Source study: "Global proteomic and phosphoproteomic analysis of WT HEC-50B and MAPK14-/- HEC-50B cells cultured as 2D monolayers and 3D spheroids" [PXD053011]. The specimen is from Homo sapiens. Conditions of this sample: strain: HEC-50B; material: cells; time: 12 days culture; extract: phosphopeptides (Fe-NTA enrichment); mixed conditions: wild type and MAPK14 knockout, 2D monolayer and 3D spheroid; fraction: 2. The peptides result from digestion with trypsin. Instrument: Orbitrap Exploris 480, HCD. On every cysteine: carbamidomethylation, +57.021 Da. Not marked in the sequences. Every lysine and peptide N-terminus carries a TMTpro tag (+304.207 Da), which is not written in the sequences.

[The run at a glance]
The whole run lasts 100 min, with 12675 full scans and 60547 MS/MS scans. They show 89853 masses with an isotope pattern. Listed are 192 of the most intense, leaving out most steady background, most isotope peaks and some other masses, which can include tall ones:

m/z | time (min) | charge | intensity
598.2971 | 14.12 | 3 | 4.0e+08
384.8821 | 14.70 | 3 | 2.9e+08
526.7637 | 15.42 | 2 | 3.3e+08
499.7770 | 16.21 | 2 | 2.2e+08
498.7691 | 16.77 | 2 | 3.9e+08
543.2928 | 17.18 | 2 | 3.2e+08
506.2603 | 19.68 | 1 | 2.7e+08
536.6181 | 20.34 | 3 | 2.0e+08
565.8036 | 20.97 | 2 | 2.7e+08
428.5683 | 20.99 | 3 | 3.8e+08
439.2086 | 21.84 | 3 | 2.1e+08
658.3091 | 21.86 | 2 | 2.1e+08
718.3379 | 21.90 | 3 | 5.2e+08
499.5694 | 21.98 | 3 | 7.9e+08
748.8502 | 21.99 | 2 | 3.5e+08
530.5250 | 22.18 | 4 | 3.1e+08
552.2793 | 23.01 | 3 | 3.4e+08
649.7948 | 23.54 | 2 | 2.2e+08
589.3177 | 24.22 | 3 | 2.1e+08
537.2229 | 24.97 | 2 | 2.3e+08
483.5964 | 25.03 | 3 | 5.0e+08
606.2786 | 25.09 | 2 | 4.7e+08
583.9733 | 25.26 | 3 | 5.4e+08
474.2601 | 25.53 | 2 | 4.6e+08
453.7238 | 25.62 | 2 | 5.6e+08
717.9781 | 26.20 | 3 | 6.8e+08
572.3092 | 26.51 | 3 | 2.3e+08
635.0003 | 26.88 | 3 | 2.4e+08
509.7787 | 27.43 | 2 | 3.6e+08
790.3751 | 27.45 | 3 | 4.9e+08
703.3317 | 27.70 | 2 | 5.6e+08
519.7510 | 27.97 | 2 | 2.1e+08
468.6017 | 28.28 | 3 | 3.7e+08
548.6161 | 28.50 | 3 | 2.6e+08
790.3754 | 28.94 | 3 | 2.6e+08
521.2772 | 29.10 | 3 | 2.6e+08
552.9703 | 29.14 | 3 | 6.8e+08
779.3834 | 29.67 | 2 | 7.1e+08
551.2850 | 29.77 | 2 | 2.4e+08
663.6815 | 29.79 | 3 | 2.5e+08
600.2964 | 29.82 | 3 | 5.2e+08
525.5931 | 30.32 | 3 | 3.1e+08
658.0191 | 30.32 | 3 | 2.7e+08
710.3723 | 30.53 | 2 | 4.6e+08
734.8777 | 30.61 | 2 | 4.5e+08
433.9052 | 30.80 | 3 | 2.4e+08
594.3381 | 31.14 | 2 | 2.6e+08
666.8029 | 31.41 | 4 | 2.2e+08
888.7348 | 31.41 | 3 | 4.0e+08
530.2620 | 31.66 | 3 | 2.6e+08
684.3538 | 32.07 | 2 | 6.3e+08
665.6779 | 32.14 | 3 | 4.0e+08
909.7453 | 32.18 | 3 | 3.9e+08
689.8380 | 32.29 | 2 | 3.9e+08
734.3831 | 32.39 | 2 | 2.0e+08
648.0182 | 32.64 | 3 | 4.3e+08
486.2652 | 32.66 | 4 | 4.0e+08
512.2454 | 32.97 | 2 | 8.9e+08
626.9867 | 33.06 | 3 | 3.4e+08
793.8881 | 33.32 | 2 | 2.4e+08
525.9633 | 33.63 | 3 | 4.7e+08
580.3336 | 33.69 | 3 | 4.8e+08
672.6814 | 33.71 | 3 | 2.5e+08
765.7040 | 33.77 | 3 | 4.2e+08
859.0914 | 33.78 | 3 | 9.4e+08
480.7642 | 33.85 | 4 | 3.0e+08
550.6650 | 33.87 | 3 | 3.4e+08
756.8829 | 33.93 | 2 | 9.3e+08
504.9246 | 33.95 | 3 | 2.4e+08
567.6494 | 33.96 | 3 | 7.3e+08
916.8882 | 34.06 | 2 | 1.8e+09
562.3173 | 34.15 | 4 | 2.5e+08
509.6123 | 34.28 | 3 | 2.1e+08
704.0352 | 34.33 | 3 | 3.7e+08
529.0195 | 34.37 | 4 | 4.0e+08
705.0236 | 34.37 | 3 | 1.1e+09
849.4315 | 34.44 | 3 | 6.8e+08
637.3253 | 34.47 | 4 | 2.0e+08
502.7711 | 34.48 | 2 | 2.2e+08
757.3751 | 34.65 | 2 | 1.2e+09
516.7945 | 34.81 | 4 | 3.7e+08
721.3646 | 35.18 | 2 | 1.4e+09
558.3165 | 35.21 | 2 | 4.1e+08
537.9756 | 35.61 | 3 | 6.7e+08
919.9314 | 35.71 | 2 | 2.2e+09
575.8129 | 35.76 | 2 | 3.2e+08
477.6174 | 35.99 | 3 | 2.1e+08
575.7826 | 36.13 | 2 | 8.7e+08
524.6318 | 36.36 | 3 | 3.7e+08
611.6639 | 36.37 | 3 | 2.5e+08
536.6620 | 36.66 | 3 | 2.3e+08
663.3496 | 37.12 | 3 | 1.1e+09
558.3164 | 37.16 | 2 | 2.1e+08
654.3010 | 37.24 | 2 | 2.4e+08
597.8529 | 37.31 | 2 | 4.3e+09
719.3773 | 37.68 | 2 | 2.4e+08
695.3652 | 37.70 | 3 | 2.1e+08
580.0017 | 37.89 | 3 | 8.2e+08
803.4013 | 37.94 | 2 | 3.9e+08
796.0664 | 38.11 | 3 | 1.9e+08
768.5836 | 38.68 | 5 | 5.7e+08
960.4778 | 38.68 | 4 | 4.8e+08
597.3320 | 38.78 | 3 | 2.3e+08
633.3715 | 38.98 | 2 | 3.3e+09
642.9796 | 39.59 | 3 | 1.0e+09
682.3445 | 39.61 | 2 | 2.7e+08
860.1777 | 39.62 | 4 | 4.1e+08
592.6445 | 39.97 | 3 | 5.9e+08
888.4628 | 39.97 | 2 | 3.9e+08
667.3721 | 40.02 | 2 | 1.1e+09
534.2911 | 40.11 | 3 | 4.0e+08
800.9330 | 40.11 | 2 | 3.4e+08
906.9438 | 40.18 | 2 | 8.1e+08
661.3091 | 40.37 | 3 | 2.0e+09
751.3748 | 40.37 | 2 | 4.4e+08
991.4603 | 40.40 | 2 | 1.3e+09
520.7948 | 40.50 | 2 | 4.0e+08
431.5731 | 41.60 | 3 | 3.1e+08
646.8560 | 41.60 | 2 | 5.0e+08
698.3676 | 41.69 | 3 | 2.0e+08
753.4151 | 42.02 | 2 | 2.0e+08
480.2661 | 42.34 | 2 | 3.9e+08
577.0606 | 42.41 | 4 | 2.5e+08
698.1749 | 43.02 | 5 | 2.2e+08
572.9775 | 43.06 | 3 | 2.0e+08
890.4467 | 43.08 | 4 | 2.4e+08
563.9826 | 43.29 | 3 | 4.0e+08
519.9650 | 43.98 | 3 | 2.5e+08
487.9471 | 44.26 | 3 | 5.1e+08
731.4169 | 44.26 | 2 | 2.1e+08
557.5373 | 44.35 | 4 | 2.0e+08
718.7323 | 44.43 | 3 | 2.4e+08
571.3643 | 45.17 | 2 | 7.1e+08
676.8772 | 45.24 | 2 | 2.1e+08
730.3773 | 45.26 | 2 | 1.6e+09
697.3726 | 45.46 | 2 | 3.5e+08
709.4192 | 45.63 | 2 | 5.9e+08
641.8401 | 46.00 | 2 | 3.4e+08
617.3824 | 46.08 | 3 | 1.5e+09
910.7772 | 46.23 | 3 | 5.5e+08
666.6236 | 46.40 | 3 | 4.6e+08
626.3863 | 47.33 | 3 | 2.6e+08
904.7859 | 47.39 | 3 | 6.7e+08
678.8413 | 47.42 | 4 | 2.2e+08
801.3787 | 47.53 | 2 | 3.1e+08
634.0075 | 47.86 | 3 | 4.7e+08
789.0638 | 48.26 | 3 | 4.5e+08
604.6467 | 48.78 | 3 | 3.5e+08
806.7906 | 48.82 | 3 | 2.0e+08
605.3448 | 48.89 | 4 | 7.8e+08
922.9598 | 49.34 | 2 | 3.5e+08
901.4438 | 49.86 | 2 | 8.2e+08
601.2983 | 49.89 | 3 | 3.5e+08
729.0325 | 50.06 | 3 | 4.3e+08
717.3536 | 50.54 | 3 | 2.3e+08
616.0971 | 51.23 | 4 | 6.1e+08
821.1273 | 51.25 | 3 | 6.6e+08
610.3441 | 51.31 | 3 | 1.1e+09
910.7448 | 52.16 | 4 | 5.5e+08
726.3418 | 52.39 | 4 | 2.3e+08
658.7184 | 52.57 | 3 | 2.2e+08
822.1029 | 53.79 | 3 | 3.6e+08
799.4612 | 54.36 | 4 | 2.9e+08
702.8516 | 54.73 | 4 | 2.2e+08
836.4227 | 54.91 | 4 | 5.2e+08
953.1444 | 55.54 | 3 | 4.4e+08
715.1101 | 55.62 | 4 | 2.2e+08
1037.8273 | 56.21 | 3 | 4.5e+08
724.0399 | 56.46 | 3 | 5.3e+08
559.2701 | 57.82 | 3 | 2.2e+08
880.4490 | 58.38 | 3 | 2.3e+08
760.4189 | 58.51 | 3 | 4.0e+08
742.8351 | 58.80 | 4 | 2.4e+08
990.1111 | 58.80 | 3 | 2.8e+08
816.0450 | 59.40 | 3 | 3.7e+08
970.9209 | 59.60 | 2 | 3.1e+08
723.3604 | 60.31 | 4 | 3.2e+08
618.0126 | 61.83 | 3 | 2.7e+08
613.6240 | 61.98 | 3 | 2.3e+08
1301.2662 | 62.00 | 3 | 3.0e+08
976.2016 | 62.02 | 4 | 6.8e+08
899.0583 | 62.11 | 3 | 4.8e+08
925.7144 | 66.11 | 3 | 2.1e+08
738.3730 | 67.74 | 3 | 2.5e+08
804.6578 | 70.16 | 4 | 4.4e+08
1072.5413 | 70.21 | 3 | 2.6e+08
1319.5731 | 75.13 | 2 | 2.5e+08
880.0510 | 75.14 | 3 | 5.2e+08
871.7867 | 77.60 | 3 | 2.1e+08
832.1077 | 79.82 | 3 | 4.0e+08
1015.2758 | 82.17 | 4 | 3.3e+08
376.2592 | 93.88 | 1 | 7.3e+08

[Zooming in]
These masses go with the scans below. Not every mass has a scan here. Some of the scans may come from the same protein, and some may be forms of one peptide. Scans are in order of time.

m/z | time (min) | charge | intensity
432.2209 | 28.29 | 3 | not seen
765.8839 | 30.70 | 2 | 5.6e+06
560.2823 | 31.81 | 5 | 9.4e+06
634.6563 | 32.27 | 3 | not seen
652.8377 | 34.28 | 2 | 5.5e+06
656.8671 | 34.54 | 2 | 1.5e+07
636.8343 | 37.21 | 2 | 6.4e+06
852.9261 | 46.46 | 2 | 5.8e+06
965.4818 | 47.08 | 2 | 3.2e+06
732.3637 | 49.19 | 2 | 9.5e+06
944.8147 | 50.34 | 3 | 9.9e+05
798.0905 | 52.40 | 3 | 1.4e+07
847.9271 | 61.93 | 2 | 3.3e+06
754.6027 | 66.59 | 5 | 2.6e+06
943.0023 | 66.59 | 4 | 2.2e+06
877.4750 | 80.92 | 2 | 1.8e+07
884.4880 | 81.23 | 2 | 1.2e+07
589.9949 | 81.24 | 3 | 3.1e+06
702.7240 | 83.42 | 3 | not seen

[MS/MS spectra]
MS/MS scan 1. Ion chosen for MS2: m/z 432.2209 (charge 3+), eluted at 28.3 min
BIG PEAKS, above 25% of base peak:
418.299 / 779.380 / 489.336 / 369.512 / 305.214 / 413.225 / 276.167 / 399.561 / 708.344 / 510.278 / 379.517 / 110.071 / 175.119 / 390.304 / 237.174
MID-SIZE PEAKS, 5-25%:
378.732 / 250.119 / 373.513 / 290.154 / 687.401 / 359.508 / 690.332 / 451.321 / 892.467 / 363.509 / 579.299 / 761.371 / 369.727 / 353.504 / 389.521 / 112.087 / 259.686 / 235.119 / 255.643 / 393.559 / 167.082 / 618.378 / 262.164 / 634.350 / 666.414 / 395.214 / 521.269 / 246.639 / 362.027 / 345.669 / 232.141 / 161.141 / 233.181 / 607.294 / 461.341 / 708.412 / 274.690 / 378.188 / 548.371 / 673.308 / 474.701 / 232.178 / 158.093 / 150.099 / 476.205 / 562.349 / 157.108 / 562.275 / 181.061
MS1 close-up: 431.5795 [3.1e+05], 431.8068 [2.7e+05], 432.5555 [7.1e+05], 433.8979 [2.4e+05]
Fragment ions: 175.119 = y1; 276.167 = y2; 413.225 = y3; 510.278 = y4; 255.643 = y4++; 418.299 = b1; 489.336 = b2; 618.378 = b3; 157.108 = y1-H2O; 158.093 = y1-NH3; 395.214 = y3-H2O; 246.639 = y4-H2O++; 579.299 = y5-H3PO4; 290.154 = y5-H3PO4++; 708.344 = y6-H3PO4; 779.380 = y7-H3PO4; 687.401 = b4-H3PO4; 390.304 = a1; 461.341 = a2; 399.561 = parent-H3PO4+++; 235.119 = int PH; 110.071 = immonium H; 112.087 = immonium R-NH3; 305.214 = cleaved tag
Possible sequences:
#1 LAES(ph)PHTR - 99%

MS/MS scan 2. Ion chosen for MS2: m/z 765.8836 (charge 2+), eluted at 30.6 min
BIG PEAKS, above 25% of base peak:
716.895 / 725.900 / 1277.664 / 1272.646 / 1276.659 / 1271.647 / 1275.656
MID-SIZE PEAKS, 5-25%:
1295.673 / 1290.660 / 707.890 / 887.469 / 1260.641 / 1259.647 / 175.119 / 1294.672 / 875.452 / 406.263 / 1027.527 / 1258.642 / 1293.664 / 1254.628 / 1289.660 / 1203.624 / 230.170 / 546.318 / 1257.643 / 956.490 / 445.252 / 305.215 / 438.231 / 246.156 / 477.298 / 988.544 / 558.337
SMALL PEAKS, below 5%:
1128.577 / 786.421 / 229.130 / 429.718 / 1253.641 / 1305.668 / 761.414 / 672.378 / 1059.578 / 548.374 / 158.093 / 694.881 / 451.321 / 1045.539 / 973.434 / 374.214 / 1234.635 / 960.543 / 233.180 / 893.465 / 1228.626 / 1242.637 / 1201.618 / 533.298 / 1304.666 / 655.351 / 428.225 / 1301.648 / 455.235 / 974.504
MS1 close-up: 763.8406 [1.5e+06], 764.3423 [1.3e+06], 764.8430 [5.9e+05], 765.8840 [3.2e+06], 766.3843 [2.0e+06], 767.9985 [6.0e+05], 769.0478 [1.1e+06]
Fragment ions: 175.119 = y1; 246.156 = y2; 374.214 = y3; 445.252 = y4; 558.337 = y5; 672.378 = y6; 786.421 = y7; 887.469 = y8; 406.263 = b1; 477.298 = b2; 973.434 = b6; 158.093 = y1-NH3; 229.130 = y2-NH3; 428.225 = y4-NH3; 655.351 = y6-NH3; 956.490 = y9-H3PO4; 1027.527 = y10-H3PO4; 546.318 = b3-H3PO4; 761.414 = b5-H3PO4; 875.452 = b6-H3PO4; 988.544 = b7-H3PO4; 1059.578 = b8-H3PO4; 716.895 = parent-H3PO4++; 305.215 = cleaved tag
Possible sequences:
#1 TAS(ph)TNNIAQAR - 98%

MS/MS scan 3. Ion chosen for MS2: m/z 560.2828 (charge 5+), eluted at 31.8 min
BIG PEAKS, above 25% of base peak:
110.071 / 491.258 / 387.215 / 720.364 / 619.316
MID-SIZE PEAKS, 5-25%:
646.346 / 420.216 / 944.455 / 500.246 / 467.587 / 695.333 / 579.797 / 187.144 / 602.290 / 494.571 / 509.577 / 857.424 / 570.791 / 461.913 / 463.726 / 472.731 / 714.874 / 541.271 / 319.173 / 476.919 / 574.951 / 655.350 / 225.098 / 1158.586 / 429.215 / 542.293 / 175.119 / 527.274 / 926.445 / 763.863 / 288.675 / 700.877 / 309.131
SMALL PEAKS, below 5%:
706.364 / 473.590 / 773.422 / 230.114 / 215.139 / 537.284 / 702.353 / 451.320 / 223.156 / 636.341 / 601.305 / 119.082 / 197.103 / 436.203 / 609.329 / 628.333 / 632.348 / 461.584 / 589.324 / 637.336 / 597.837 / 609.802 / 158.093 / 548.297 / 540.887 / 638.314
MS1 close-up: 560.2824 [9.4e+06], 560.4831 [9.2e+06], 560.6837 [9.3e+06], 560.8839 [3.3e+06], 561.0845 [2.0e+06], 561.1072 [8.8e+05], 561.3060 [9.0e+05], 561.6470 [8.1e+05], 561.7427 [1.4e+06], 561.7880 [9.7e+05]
Fragment ions: 175.119 = y1; 319.173 = y3; 420.216 = y4; 491.258 = y5; 619.316 = y6; 720.364 = y7; 857.424 = y8; 429.215 = y8++; 944.455 = y9; 472.731 = y9++; 1158.586 = y11; 579.797 = y11++; 636.341 = y12++; 527.274 = y15+++; 288.675 = b2++; 436.203 = b4++; 541.271 = b6++; 609.802 = b7++; 638.314 = b8++; 695.333 = b9++; 763.863 = b10++; 509.577 = b10+++; 158.093 = y1-NH3; 601.305 = y6-H2O; 602.290 = y6-NH3; 702.353 = y7-H2O; 926.445 = y9-H2O; 463.726 = y9-H2O++; 570.791 = y11-H2O++; 773.422 = b4-H3PO4; 387.215 = b4-H3PO4++; 589.324 = b8-H3PO4++; 646.346 = b9-H3PO4++; 714.874 = b10-H3PO4++; 187.144 = int IT-CO; 197.103 = int SH-CO; 215.139 = int IT; 225.098 = int SH; 230.114 = int TQ; 309.131 = int HGN; 110.071 = immonium H
Possible sequences:
#1 DRQS(ph)PLHGNHITISHTQATGSR - 99%

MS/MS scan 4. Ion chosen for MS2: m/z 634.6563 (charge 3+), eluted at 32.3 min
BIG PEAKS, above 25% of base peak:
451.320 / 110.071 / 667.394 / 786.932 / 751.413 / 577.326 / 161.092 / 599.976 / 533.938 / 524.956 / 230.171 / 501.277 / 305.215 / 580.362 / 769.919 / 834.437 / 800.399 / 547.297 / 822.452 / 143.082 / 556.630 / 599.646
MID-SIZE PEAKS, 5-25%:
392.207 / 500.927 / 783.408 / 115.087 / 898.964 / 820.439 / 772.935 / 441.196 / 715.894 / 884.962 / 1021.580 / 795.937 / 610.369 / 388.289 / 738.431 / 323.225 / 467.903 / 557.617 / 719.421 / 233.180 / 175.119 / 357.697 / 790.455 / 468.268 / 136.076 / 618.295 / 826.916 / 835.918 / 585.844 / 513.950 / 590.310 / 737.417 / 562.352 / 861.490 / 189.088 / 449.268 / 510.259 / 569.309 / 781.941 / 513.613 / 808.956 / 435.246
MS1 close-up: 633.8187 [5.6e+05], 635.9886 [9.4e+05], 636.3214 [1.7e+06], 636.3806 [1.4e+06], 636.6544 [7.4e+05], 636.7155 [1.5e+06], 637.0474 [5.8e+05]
Fragment ions: 161.092 = y2; 1021.580 = y11; 449.268 = b2; 577.326 = b3; 357.697 = b4++; 441.196 = b5++; 618.295 = b8++; 800.399 = b12++; 835.918 = b13++; 143.082 = y2-H2O; 783.408 = b5-H3PO4; 392.207 = b5-H3PO4++; 569.309 = b8-H3PO4++; 715.894 = b11-H3PO4++; 751.413 = b12-H3PO4++; 786.932 = b13-H3PO4++; 826.916 = b13-H2O++; 822.452 = b14-H3PO4++; 110.071 = immonium H; 305.215 = cleaved tag
Possible sequences:
#1 GSQHS(ph)PTRPPVAAAAA - 99%

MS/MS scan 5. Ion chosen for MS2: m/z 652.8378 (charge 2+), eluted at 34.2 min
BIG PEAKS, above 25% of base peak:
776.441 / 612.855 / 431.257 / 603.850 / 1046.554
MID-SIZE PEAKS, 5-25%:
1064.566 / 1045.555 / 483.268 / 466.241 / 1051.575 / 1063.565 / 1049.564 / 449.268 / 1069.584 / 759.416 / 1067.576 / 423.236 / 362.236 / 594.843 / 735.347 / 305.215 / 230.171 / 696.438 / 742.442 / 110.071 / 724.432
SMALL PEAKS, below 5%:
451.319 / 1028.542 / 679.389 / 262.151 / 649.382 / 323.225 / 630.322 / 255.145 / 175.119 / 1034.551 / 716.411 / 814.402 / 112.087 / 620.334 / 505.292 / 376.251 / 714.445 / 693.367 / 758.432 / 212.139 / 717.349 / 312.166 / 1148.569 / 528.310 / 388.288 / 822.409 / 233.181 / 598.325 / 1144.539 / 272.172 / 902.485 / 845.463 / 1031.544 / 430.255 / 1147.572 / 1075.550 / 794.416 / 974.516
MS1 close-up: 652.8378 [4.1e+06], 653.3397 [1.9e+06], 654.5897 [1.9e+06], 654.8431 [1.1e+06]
Fragment ions: 175.119 = y1; 272.172 = y2; 483.268 = y5; 679.389 = y7; 776.441 = y8; 362.236 = b1; 822.409 = b5; 255.145 = y2-NH3; 312.166 = y3-NH3; 466.241 = y5-NH3; 759.416 = y8-NH3; 845.463 = y9-H3PO4; 423.236 = y9-H3PO4++; 431.257 = b2-H3PO4; 528.310 = b3-H3PO4; 724.432 = b5-H3PO4; 794.416 = a5; 603.850 = parent-H3PO4++; 112.087 = immonium R-NH3; 305.215 = cleaved tag
Possible sequences:
#1 GS(ph)PPVPGGPR - 99%

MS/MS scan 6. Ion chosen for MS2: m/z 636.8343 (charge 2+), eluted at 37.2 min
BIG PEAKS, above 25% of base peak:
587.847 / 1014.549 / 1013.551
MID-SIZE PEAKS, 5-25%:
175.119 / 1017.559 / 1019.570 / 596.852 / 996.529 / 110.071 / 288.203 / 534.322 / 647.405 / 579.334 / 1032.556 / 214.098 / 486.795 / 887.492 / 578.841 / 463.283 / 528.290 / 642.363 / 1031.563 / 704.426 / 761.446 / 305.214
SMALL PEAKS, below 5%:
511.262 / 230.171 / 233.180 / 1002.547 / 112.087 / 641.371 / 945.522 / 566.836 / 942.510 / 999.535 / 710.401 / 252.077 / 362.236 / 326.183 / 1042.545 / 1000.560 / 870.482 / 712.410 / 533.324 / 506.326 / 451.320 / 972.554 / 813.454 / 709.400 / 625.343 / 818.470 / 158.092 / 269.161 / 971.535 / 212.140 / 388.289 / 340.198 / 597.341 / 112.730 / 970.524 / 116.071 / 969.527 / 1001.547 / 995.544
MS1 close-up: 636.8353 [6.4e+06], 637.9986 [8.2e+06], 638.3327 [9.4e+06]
Fragment ions: 175.119 = y1; 288.203 = y2; 362.236 = b1; 463.283 = b2; 534.322 = b3; 647.405 = b4; 704.426 = b5; 761.446 = b6; 818.470 = b7; 158.092 = y1-NH3; 528.290 = y6-H3PO4; 641.371 = y7-H3PO4; 712.410 = y8-H3PO4; 813.454 = y9-H3PO4; 887.492 = b8-H3PO4; 506.326 = a3; 587.847 = parent-H3PO4++; 112.087 = immonium R-NH3; 305.214 = cleaved tag
Possible sequences:
#1 GTALGGGS(ph)IR - 99%

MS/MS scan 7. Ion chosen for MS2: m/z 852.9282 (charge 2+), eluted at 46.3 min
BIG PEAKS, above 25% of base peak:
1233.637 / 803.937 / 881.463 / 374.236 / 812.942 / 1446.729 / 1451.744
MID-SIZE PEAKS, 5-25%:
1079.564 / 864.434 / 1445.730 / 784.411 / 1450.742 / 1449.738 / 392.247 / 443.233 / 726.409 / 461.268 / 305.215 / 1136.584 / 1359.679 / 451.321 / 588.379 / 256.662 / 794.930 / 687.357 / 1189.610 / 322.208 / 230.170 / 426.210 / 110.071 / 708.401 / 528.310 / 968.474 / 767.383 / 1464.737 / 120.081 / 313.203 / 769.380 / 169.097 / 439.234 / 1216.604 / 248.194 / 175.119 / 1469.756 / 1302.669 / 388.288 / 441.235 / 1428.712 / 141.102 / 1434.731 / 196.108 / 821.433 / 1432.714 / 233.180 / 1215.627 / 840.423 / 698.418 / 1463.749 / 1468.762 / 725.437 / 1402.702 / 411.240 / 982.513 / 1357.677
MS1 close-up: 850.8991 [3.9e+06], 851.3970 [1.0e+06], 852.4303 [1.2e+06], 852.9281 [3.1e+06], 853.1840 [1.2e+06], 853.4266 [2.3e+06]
Fragment ions: 175.119 = y1; 443.233 = y4; 687.357 = y6; 784.411 = y7; 881.463 = y8; 441.235 = y8++; 982.513 = y9; 1079.564 = y10; 1136.584 = y11; 1233.637 = y12; 1359.679 = b10; 426.210 = y4-NH3; 767.383 = y7-NH3; 864.434 = y8-NH3; 1215.627 = y12-H2O; 1216.604 = y12-NH3; 528.310 = b3-H3PO4; 726.409 = b5-H3PO4; 803.937 = parent-H3PO4++; 439.234 = int PPPF; 120.081 = immonium F; 305.215 = cleaved tag
Possible sequences:
#1 S(ph)PGPTPPPFPGNR - 99%

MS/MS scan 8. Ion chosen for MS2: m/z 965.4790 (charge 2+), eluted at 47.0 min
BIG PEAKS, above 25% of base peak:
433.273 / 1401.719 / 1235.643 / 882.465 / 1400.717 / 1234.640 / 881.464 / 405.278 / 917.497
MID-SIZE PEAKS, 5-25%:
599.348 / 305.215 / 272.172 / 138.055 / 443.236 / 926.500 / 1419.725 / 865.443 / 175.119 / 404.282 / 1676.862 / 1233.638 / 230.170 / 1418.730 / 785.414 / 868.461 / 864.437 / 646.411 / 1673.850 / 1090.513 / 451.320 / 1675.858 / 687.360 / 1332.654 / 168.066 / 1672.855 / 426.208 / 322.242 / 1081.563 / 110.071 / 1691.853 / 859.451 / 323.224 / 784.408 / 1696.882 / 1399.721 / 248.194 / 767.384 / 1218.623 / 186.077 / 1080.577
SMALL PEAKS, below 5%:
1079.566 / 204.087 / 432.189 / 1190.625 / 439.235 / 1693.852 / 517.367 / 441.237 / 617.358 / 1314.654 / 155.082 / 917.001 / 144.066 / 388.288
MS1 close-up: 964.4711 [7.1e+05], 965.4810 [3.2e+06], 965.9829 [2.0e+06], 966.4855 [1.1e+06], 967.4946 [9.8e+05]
Against scan 7, the neutral mass is about 225.10 Da heavier. The peaks in common include that scan's y1, y4, y6, y7, y8, y8++, y10 and y12.
Fragment ions: 175.119 = y1; 443.236 = y4; 687.360 = y6; 784.408 = y7; 881.464 = y8; 441.237 = y8++; 1079.566 = y10; 1233.638 = y12; 433.273 = b1; 426.208 = y4-NH3; 767.384 = y7-NH3; 864.437 = y8-NH3; 1399.721 = y14-H3PO4; 599.348 = b3-H3PO4; 405.278 = a1; 439.235 = int PPPF; 305.215 = cleaved tag; 1080.577 = y10 isotope
Possible sequences:
#1 QPS(ph)PGPTPPPFPGNR - 80%
#2 QPSPGPT(ph)PPPFPGNR - 20%
Same sequence; the site is what is uncertain.

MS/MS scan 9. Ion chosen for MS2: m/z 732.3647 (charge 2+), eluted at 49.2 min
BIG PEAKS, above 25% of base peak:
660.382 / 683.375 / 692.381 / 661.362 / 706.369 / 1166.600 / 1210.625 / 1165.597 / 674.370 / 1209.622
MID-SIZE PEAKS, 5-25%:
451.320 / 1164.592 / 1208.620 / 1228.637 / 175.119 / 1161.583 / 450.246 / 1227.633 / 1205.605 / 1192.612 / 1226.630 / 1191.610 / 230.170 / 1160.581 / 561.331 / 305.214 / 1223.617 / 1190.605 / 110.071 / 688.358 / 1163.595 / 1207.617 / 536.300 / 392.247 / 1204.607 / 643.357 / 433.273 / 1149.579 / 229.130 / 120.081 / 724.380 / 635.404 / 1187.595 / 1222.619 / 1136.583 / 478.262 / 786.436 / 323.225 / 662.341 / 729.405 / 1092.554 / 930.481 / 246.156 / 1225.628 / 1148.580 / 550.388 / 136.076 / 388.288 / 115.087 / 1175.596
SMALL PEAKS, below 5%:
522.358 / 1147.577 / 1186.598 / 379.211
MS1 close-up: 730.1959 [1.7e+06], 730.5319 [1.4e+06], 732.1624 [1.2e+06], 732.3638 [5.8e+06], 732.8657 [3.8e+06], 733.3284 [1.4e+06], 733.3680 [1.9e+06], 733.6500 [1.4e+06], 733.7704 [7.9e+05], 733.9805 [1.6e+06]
Fragment ions: 175.119 = y1; 246.156 = y2; 450.246 = y4; 660.382 = y6; 392.247 = b1; 536.300 = b3; 229.130 = y2-NH3; 643.357 = y6-NH3; 729.405 = y7-H3PO4; 706.369 = b5-H3PO4; 683.375 = parent-H3PO4++; 120.081 = immonium F; 305.214 = cleaved tag
Possible sequences:
#1 SGSTS(ph)PLGFAR - 95%

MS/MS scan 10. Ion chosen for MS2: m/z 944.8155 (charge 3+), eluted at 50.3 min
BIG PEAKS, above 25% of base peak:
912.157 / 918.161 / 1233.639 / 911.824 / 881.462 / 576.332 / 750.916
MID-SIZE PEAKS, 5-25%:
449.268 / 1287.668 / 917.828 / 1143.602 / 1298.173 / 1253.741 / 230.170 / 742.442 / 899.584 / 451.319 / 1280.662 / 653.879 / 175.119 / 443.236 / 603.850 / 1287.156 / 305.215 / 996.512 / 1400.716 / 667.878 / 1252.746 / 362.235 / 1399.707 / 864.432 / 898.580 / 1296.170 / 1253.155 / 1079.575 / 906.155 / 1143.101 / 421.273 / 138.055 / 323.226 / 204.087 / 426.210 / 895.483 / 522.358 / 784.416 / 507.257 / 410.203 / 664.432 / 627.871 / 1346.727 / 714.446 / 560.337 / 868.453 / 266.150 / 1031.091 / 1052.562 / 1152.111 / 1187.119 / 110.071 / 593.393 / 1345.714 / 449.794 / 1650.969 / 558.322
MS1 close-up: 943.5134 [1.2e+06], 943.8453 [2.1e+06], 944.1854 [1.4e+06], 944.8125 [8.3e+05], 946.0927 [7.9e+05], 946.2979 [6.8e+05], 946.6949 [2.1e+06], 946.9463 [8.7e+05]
Fragment ions: 175.119 = y1; 443.236 = y4; 784.416 = y7; 881.462 = y8; 1233.639 = y12; 362.235 = b1; 449.268 = b2; 742.442 = b5; 603.850 = b10++; 667.878 = b11++; 426.210 = y4-NH3; 864.432 = y8-NH3; 1399.707 = y14-H3PO4; 996.512 = y20-H3PO4++; 1143.101 = y23-H3PO4++; 750.916 = b13-H3PO4++; 421.273 = a2; 714.446 = a5; 911.824 = parent-H3PO4+++; 305.215 = cleaved tag; 912.157 = parent-H3PO4+++ isotope; 1143.602 = y23-H3PO4++ isotope; 1400.716 = y14-H3PO4 isotope
Possible sequences:
#1 GSPPVPGGPRQPS(ph)PGPTPPPFPGNR via the M+1 peak - 90%

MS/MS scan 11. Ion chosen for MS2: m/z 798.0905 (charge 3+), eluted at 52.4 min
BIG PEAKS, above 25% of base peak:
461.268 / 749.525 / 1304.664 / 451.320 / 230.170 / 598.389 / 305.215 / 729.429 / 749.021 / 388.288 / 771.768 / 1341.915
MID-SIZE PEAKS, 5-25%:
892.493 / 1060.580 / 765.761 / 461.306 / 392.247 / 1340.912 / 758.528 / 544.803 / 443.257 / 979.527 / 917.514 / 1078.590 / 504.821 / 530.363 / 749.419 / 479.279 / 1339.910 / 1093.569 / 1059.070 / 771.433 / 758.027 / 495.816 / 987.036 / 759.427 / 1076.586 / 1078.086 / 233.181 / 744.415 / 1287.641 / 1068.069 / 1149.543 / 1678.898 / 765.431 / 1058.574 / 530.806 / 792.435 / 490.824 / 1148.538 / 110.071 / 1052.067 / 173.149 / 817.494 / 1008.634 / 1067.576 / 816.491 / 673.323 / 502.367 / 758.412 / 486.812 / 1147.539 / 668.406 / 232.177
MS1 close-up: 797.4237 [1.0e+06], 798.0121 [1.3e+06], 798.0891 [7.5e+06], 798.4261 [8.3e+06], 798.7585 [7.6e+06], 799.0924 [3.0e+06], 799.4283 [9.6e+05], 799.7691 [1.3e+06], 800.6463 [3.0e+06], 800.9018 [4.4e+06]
Fragment ions: 451.320 = y1; 598.389 = y2; 729.429 = y3; 892.493 = y4; 979.527 = y5; 1093.569 = y6; 1304.664 = y8; 917.514 = y10++; 392.247 = b1; 544.803 = b4++; 1287.641 = y8-NH3; 461.268 = b2-H3PO4; 495.816 = b4-H3PO4++; 765.431 = parent-H3PO4+++; 305.215 = cleaved tag; 765.761 = parent-H3PO4+++ isotope
Possible sequences:
#1 SS(ph)PKPNNSYMFK - 99%

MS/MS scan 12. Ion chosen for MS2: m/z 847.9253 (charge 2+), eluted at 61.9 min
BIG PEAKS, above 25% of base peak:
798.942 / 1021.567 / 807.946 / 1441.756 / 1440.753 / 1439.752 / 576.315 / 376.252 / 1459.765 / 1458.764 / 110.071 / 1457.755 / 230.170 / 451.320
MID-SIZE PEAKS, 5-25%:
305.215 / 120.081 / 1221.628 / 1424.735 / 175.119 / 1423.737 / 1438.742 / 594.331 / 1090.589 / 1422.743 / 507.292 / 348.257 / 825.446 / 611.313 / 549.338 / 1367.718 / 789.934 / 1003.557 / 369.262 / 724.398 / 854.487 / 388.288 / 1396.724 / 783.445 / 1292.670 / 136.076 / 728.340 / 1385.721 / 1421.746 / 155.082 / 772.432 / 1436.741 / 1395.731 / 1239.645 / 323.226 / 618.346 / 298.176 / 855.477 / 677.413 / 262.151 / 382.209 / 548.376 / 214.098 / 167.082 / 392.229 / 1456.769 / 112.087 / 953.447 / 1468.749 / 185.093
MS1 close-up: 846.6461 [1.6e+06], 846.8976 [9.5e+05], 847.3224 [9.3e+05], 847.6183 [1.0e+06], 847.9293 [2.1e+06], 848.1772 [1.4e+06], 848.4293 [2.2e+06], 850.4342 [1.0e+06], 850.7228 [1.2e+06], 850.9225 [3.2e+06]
Fragment ions: 175.119 = y1; 262.151 = y2; 611.313 = y5; 724.398 = y6; 825.446 = y7; 1021.567 = y9; 376.252 = b1; 507.292 = b2; 1003.557 = y9-H2O; 1090.589 = y10-H3PO4; 1221.628 = y11-H3PO4; 576.315 = b3-H3PO4; 772.432 = b5-H3PO4; 953.447 = b6-H2O; 348.257 = a1; 798.942 = parent-H3PO4++; 298.176 = int PVT; 112.087 = immonium R-NH3; 120.081 = immonium F; 305.215 = cleaved tag
Possible sequences:
#1 AMS(ph)PVTITTFSR - 90%

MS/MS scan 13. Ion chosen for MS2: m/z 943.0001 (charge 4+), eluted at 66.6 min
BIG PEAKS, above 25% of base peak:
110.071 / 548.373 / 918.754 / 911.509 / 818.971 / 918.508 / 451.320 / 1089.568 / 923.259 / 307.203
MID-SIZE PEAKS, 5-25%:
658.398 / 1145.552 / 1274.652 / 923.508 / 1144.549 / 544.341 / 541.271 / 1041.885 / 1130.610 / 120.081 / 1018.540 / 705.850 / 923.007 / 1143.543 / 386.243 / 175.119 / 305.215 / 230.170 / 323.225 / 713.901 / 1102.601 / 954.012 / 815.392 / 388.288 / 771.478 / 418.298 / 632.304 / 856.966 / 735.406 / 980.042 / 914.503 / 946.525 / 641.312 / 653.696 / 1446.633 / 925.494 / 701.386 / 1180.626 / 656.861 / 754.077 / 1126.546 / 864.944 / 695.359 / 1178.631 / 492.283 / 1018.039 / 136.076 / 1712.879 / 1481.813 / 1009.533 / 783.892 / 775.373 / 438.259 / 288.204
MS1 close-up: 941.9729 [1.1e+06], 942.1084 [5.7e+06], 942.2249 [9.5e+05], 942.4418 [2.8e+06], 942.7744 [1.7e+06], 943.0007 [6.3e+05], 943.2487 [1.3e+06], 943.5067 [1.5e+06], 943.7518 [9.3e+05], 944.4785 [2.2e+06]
Fragment ions: 451.320 = y1; 548.373 = y2; 713.901 = y11++; 818.971 = y13++; 911.509 = y15++; 980.042 = y16++; 653.696 = y16+++; 1130.610 = y19++; 754.077 = y19+++; 541.271 = b6++; 705.850 = b9++; 783.892 = b11++; 658.398 = b3-H3PO4; 771.478 = b4-H3PO4; 386.243 = b4-H3PO4++; 492.283 = b6-H3PO4++; 656.861 = b9-H3PO4++; 856.966 = b13-H3PO4++; 925.494 = b14-H3PO4++; 954.012 = b15-H3PO4++; 1018.039 = b16-H3PO4++; 918.508 = parent-H3PO4++++; 641.312 = int PDLSEV; 110.071 = immonium H; 120.081 = immonium F; 305.215 = cleaved tag; 918.754 = parent-H3PO4++++ isotope; 1018.540 = b16-H3PO4++ isotope
Possible sequences:
#1 NRT(ph)LPDLSEVGPFHGQPLGPGLRPGEDPK - 99%

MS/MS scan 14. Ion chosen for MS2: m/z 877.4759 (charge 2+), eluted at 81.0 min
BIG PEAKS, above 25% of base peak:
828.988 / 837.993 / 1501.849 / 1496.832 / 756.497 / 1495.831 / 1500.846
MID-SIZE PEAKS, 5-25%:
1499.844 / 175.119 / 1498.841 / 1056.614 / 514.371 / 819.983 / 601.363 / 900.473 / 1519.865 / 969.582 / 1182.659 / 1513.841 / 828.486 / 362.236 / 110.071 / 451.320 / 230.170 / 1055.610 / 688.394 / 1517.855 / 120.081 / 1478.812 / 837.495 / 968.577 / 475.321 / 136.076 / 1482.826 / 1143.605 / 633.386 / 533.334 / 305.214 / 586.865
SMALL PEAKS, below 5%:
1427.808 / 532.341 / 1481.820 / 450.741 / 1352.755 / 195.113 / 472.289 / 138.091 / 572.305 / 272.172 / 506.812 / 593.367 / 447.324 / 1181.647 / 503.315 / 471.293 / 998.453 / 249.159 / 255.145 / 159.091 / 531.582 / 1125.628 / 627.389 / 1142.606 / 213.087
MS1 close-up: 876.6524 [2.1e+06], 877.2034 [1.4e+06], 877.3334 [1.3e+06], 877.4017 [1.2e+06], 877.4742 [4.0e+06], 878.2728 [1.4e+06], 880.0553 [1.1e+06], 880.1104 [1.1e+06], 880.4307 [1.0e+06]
Fragment ions: 175.119 = y1; 514.371 = y4; 756.497 = y6; 968.577 = y8; 1055.610 = y9; 362.236 = b1; 475.321 = b2; 532.341 = b3; 998.453 = b7; 1181.647 = y11-H3PO4; 601.363 = b4-H3PO4; 688.394 = b5-H3PO4; 900.473 = b7-H3PO4; 1142.606 = b9-H3PO4; 447.324 = a2; 828.486 = parent-H3PO4++; 305.214 = cleaved tag
Possible sequences:
#1 GLGS(ph)SPDLELLLR - 95%
#2 GLGSS(ph)PDLELLLR - 5%
Same sequence; the site is what is uncertain.

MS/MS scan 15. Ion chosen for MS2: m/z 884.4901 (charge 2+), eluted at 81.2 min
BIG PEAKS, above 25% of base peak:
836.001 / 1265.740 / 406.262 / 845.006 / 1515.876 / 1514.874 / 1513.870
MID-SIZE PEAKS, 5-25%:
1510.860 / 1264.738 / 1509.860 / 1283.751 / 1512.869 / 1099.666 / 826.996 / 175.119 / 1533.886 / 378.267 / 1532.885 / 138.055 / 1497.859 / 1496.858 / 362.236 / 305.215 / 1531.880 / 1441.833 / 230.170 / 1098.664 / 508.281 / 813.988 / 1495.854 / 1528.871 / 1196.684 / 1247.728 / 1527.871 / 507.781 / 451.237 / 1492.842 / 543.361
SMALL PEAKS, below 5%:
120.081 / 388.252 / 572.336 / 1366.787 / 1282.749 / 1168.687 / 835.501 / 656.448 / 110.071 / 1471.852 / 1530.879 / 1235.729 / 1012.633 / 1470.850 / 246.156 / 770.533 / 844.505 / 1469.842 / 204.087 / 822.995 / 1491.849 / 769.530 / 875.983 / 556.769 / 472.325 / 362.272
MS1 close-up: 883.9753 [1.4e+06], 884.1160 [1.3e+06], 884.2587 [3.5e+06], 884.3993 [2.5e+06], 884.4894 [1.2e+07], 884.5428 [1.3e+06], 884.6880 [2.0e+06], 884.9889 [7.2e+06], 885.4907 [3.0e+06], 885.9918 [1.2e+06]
Fragment ions: 175.119 = y1; 246.156 = y2; 472.325 = y4; 543.361 = y5; 656.448 = y6; 769.530 = y7; 1098.664 = y10; 406.262 = b1; 1264.738 = y12-H3PO4; 572.336 = b3-H3PO4; 378.267 = a1; 835.501 = parent-H3PO4++; 875.983 = parent-NH3++; 305.215 = cleaved tag
Possible sequences:
#1 TPS(ph)SQNLLALLAR - 95%

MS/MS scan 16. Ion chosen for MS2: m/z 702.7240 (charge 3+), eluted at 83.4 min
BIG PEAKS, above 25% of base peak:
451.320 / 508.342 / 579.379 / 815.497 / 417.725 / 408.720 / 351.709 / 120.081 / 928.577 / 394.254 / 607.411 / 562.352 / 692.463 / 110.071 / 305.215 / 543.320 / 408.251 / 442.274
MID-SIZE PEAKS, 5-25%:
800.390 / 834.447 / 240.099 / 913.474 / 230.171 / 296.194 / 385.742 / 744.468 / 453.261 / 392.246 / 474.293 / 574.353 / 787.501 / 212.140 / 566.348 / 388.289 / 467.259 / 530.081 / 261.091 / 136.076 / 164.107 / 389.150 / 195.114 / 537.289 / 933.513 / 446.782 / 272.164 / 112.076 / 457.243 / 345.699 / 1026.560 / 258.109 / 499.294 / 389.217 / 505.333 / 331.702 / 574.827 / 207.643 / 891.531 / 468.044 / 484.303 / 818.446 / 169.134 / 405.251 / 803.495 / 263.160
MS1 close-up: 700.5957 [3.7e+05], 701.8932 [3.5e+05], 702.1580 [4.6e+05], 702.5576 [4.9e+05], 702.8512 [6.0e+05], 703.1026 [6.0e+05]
Fragment ions: 451.320 = y1; 579.379 = y2; 692.463 = y3; 392.246 = b1; 505.333 = b2; 800.390 = b4; 913.474 = b5; 1026.560 = b6; 562.352 = y2-NH3; 803.495 = y4-NH3; 574.353 = b3-H3PO4; 815.497 = b5-H3PO4; 928.577 = b6-H3PO4; 389.150 = int MEQ; 305.215 = cleaved tag
Possible sequences:
#1 SLS(ph)QILMEQLQK - 99%

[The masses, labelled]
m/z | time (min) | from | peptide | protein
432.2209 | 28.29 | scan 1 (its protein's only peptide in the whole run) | LAES(ph)PHTR | C2CD4C (rests on one peptide)
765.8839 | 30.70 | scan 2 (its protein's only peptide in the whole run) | TAS(ph)TNNIAQAR | GNG12 (rests on one peptide)
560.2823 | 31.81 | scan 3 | DRQS(ph)PLHGNHITISHTQATGSR | GLCCI1
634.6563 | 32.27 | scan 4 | GSQHS(ph)PTRPPVAAAAA | GLCCI1
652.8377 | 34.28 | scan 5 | GS(ph)PPVPGGPR | WIPF1
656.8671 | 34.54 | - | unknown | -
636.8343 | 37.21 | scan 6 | GTALGGGS(ph)IR | WIPF1
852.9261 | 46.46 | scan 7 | S(ph)PGPTPPPFPGNR | WIPF1
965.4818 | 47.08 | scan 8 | QPS(ph)PGPTPPPFPGNR (site uncertain) | WIPF1
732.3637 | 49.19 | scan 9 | SGSTS(ph)PLGFAR | ULK1
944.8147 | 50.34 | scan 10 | GSPPVPGGPRQPS(ph)PGPTPPPFPGNR via the M+1 peak | WIPF1
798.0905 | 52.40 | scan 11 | SS(ph)PKPNNSYMFK | GLCCI1
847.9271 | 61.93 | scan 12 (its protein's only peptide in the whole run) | AMS(ph)PVTITTFSR | FILIP1 (rests on one peptide)
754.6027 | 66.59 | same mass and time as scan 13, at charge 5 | NRT(ph)LPDLSEVGPFHGQPLGPGLRPGEDPK | ULK1
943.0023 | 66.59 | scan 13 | NRT(ph)LPDLSEVGPFHGQPLGPGLRPGEDPK | ULK1
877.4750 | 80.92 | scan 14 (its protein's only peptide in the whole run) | GLGS(ph)SPDLELLLR (site uncertain) | SLC35C2 (rests on one peptide)
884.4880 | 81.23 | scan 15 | TPS(ph)SQNLLALLAR | ULK1
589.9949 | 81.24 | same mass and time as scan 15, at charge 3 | TPS(ph)SQNLLALLAR | ULK1
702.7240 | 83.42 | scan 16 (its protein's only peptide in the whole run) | SLS(ph)QILMEQLQK | ICE2 (rests on one peptide)

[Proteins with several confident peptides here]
- Scans 3, 4 and 11: 3 peptides of Glucocorticoid-induced transcript 1 protein (GLCCI1, Q86VQ1). These scans cover residues 75-90, 255-276 and 405-416 of its 547 residues.
- Scans 5, 6, 7, 8 and 10: 5 peptides of WAS/WASL-interacting protein family member 1 (WIPF1, O43516). These scans cover residues 202-236 of its 503 residues.
- Scans 9, 13 and 15: 3 peptides of Serine/threonine-protein kinase ULK1 (ULK1, O75385). These scans cover residues 465-475, 636-648 and 658-686 of its 1050 residues.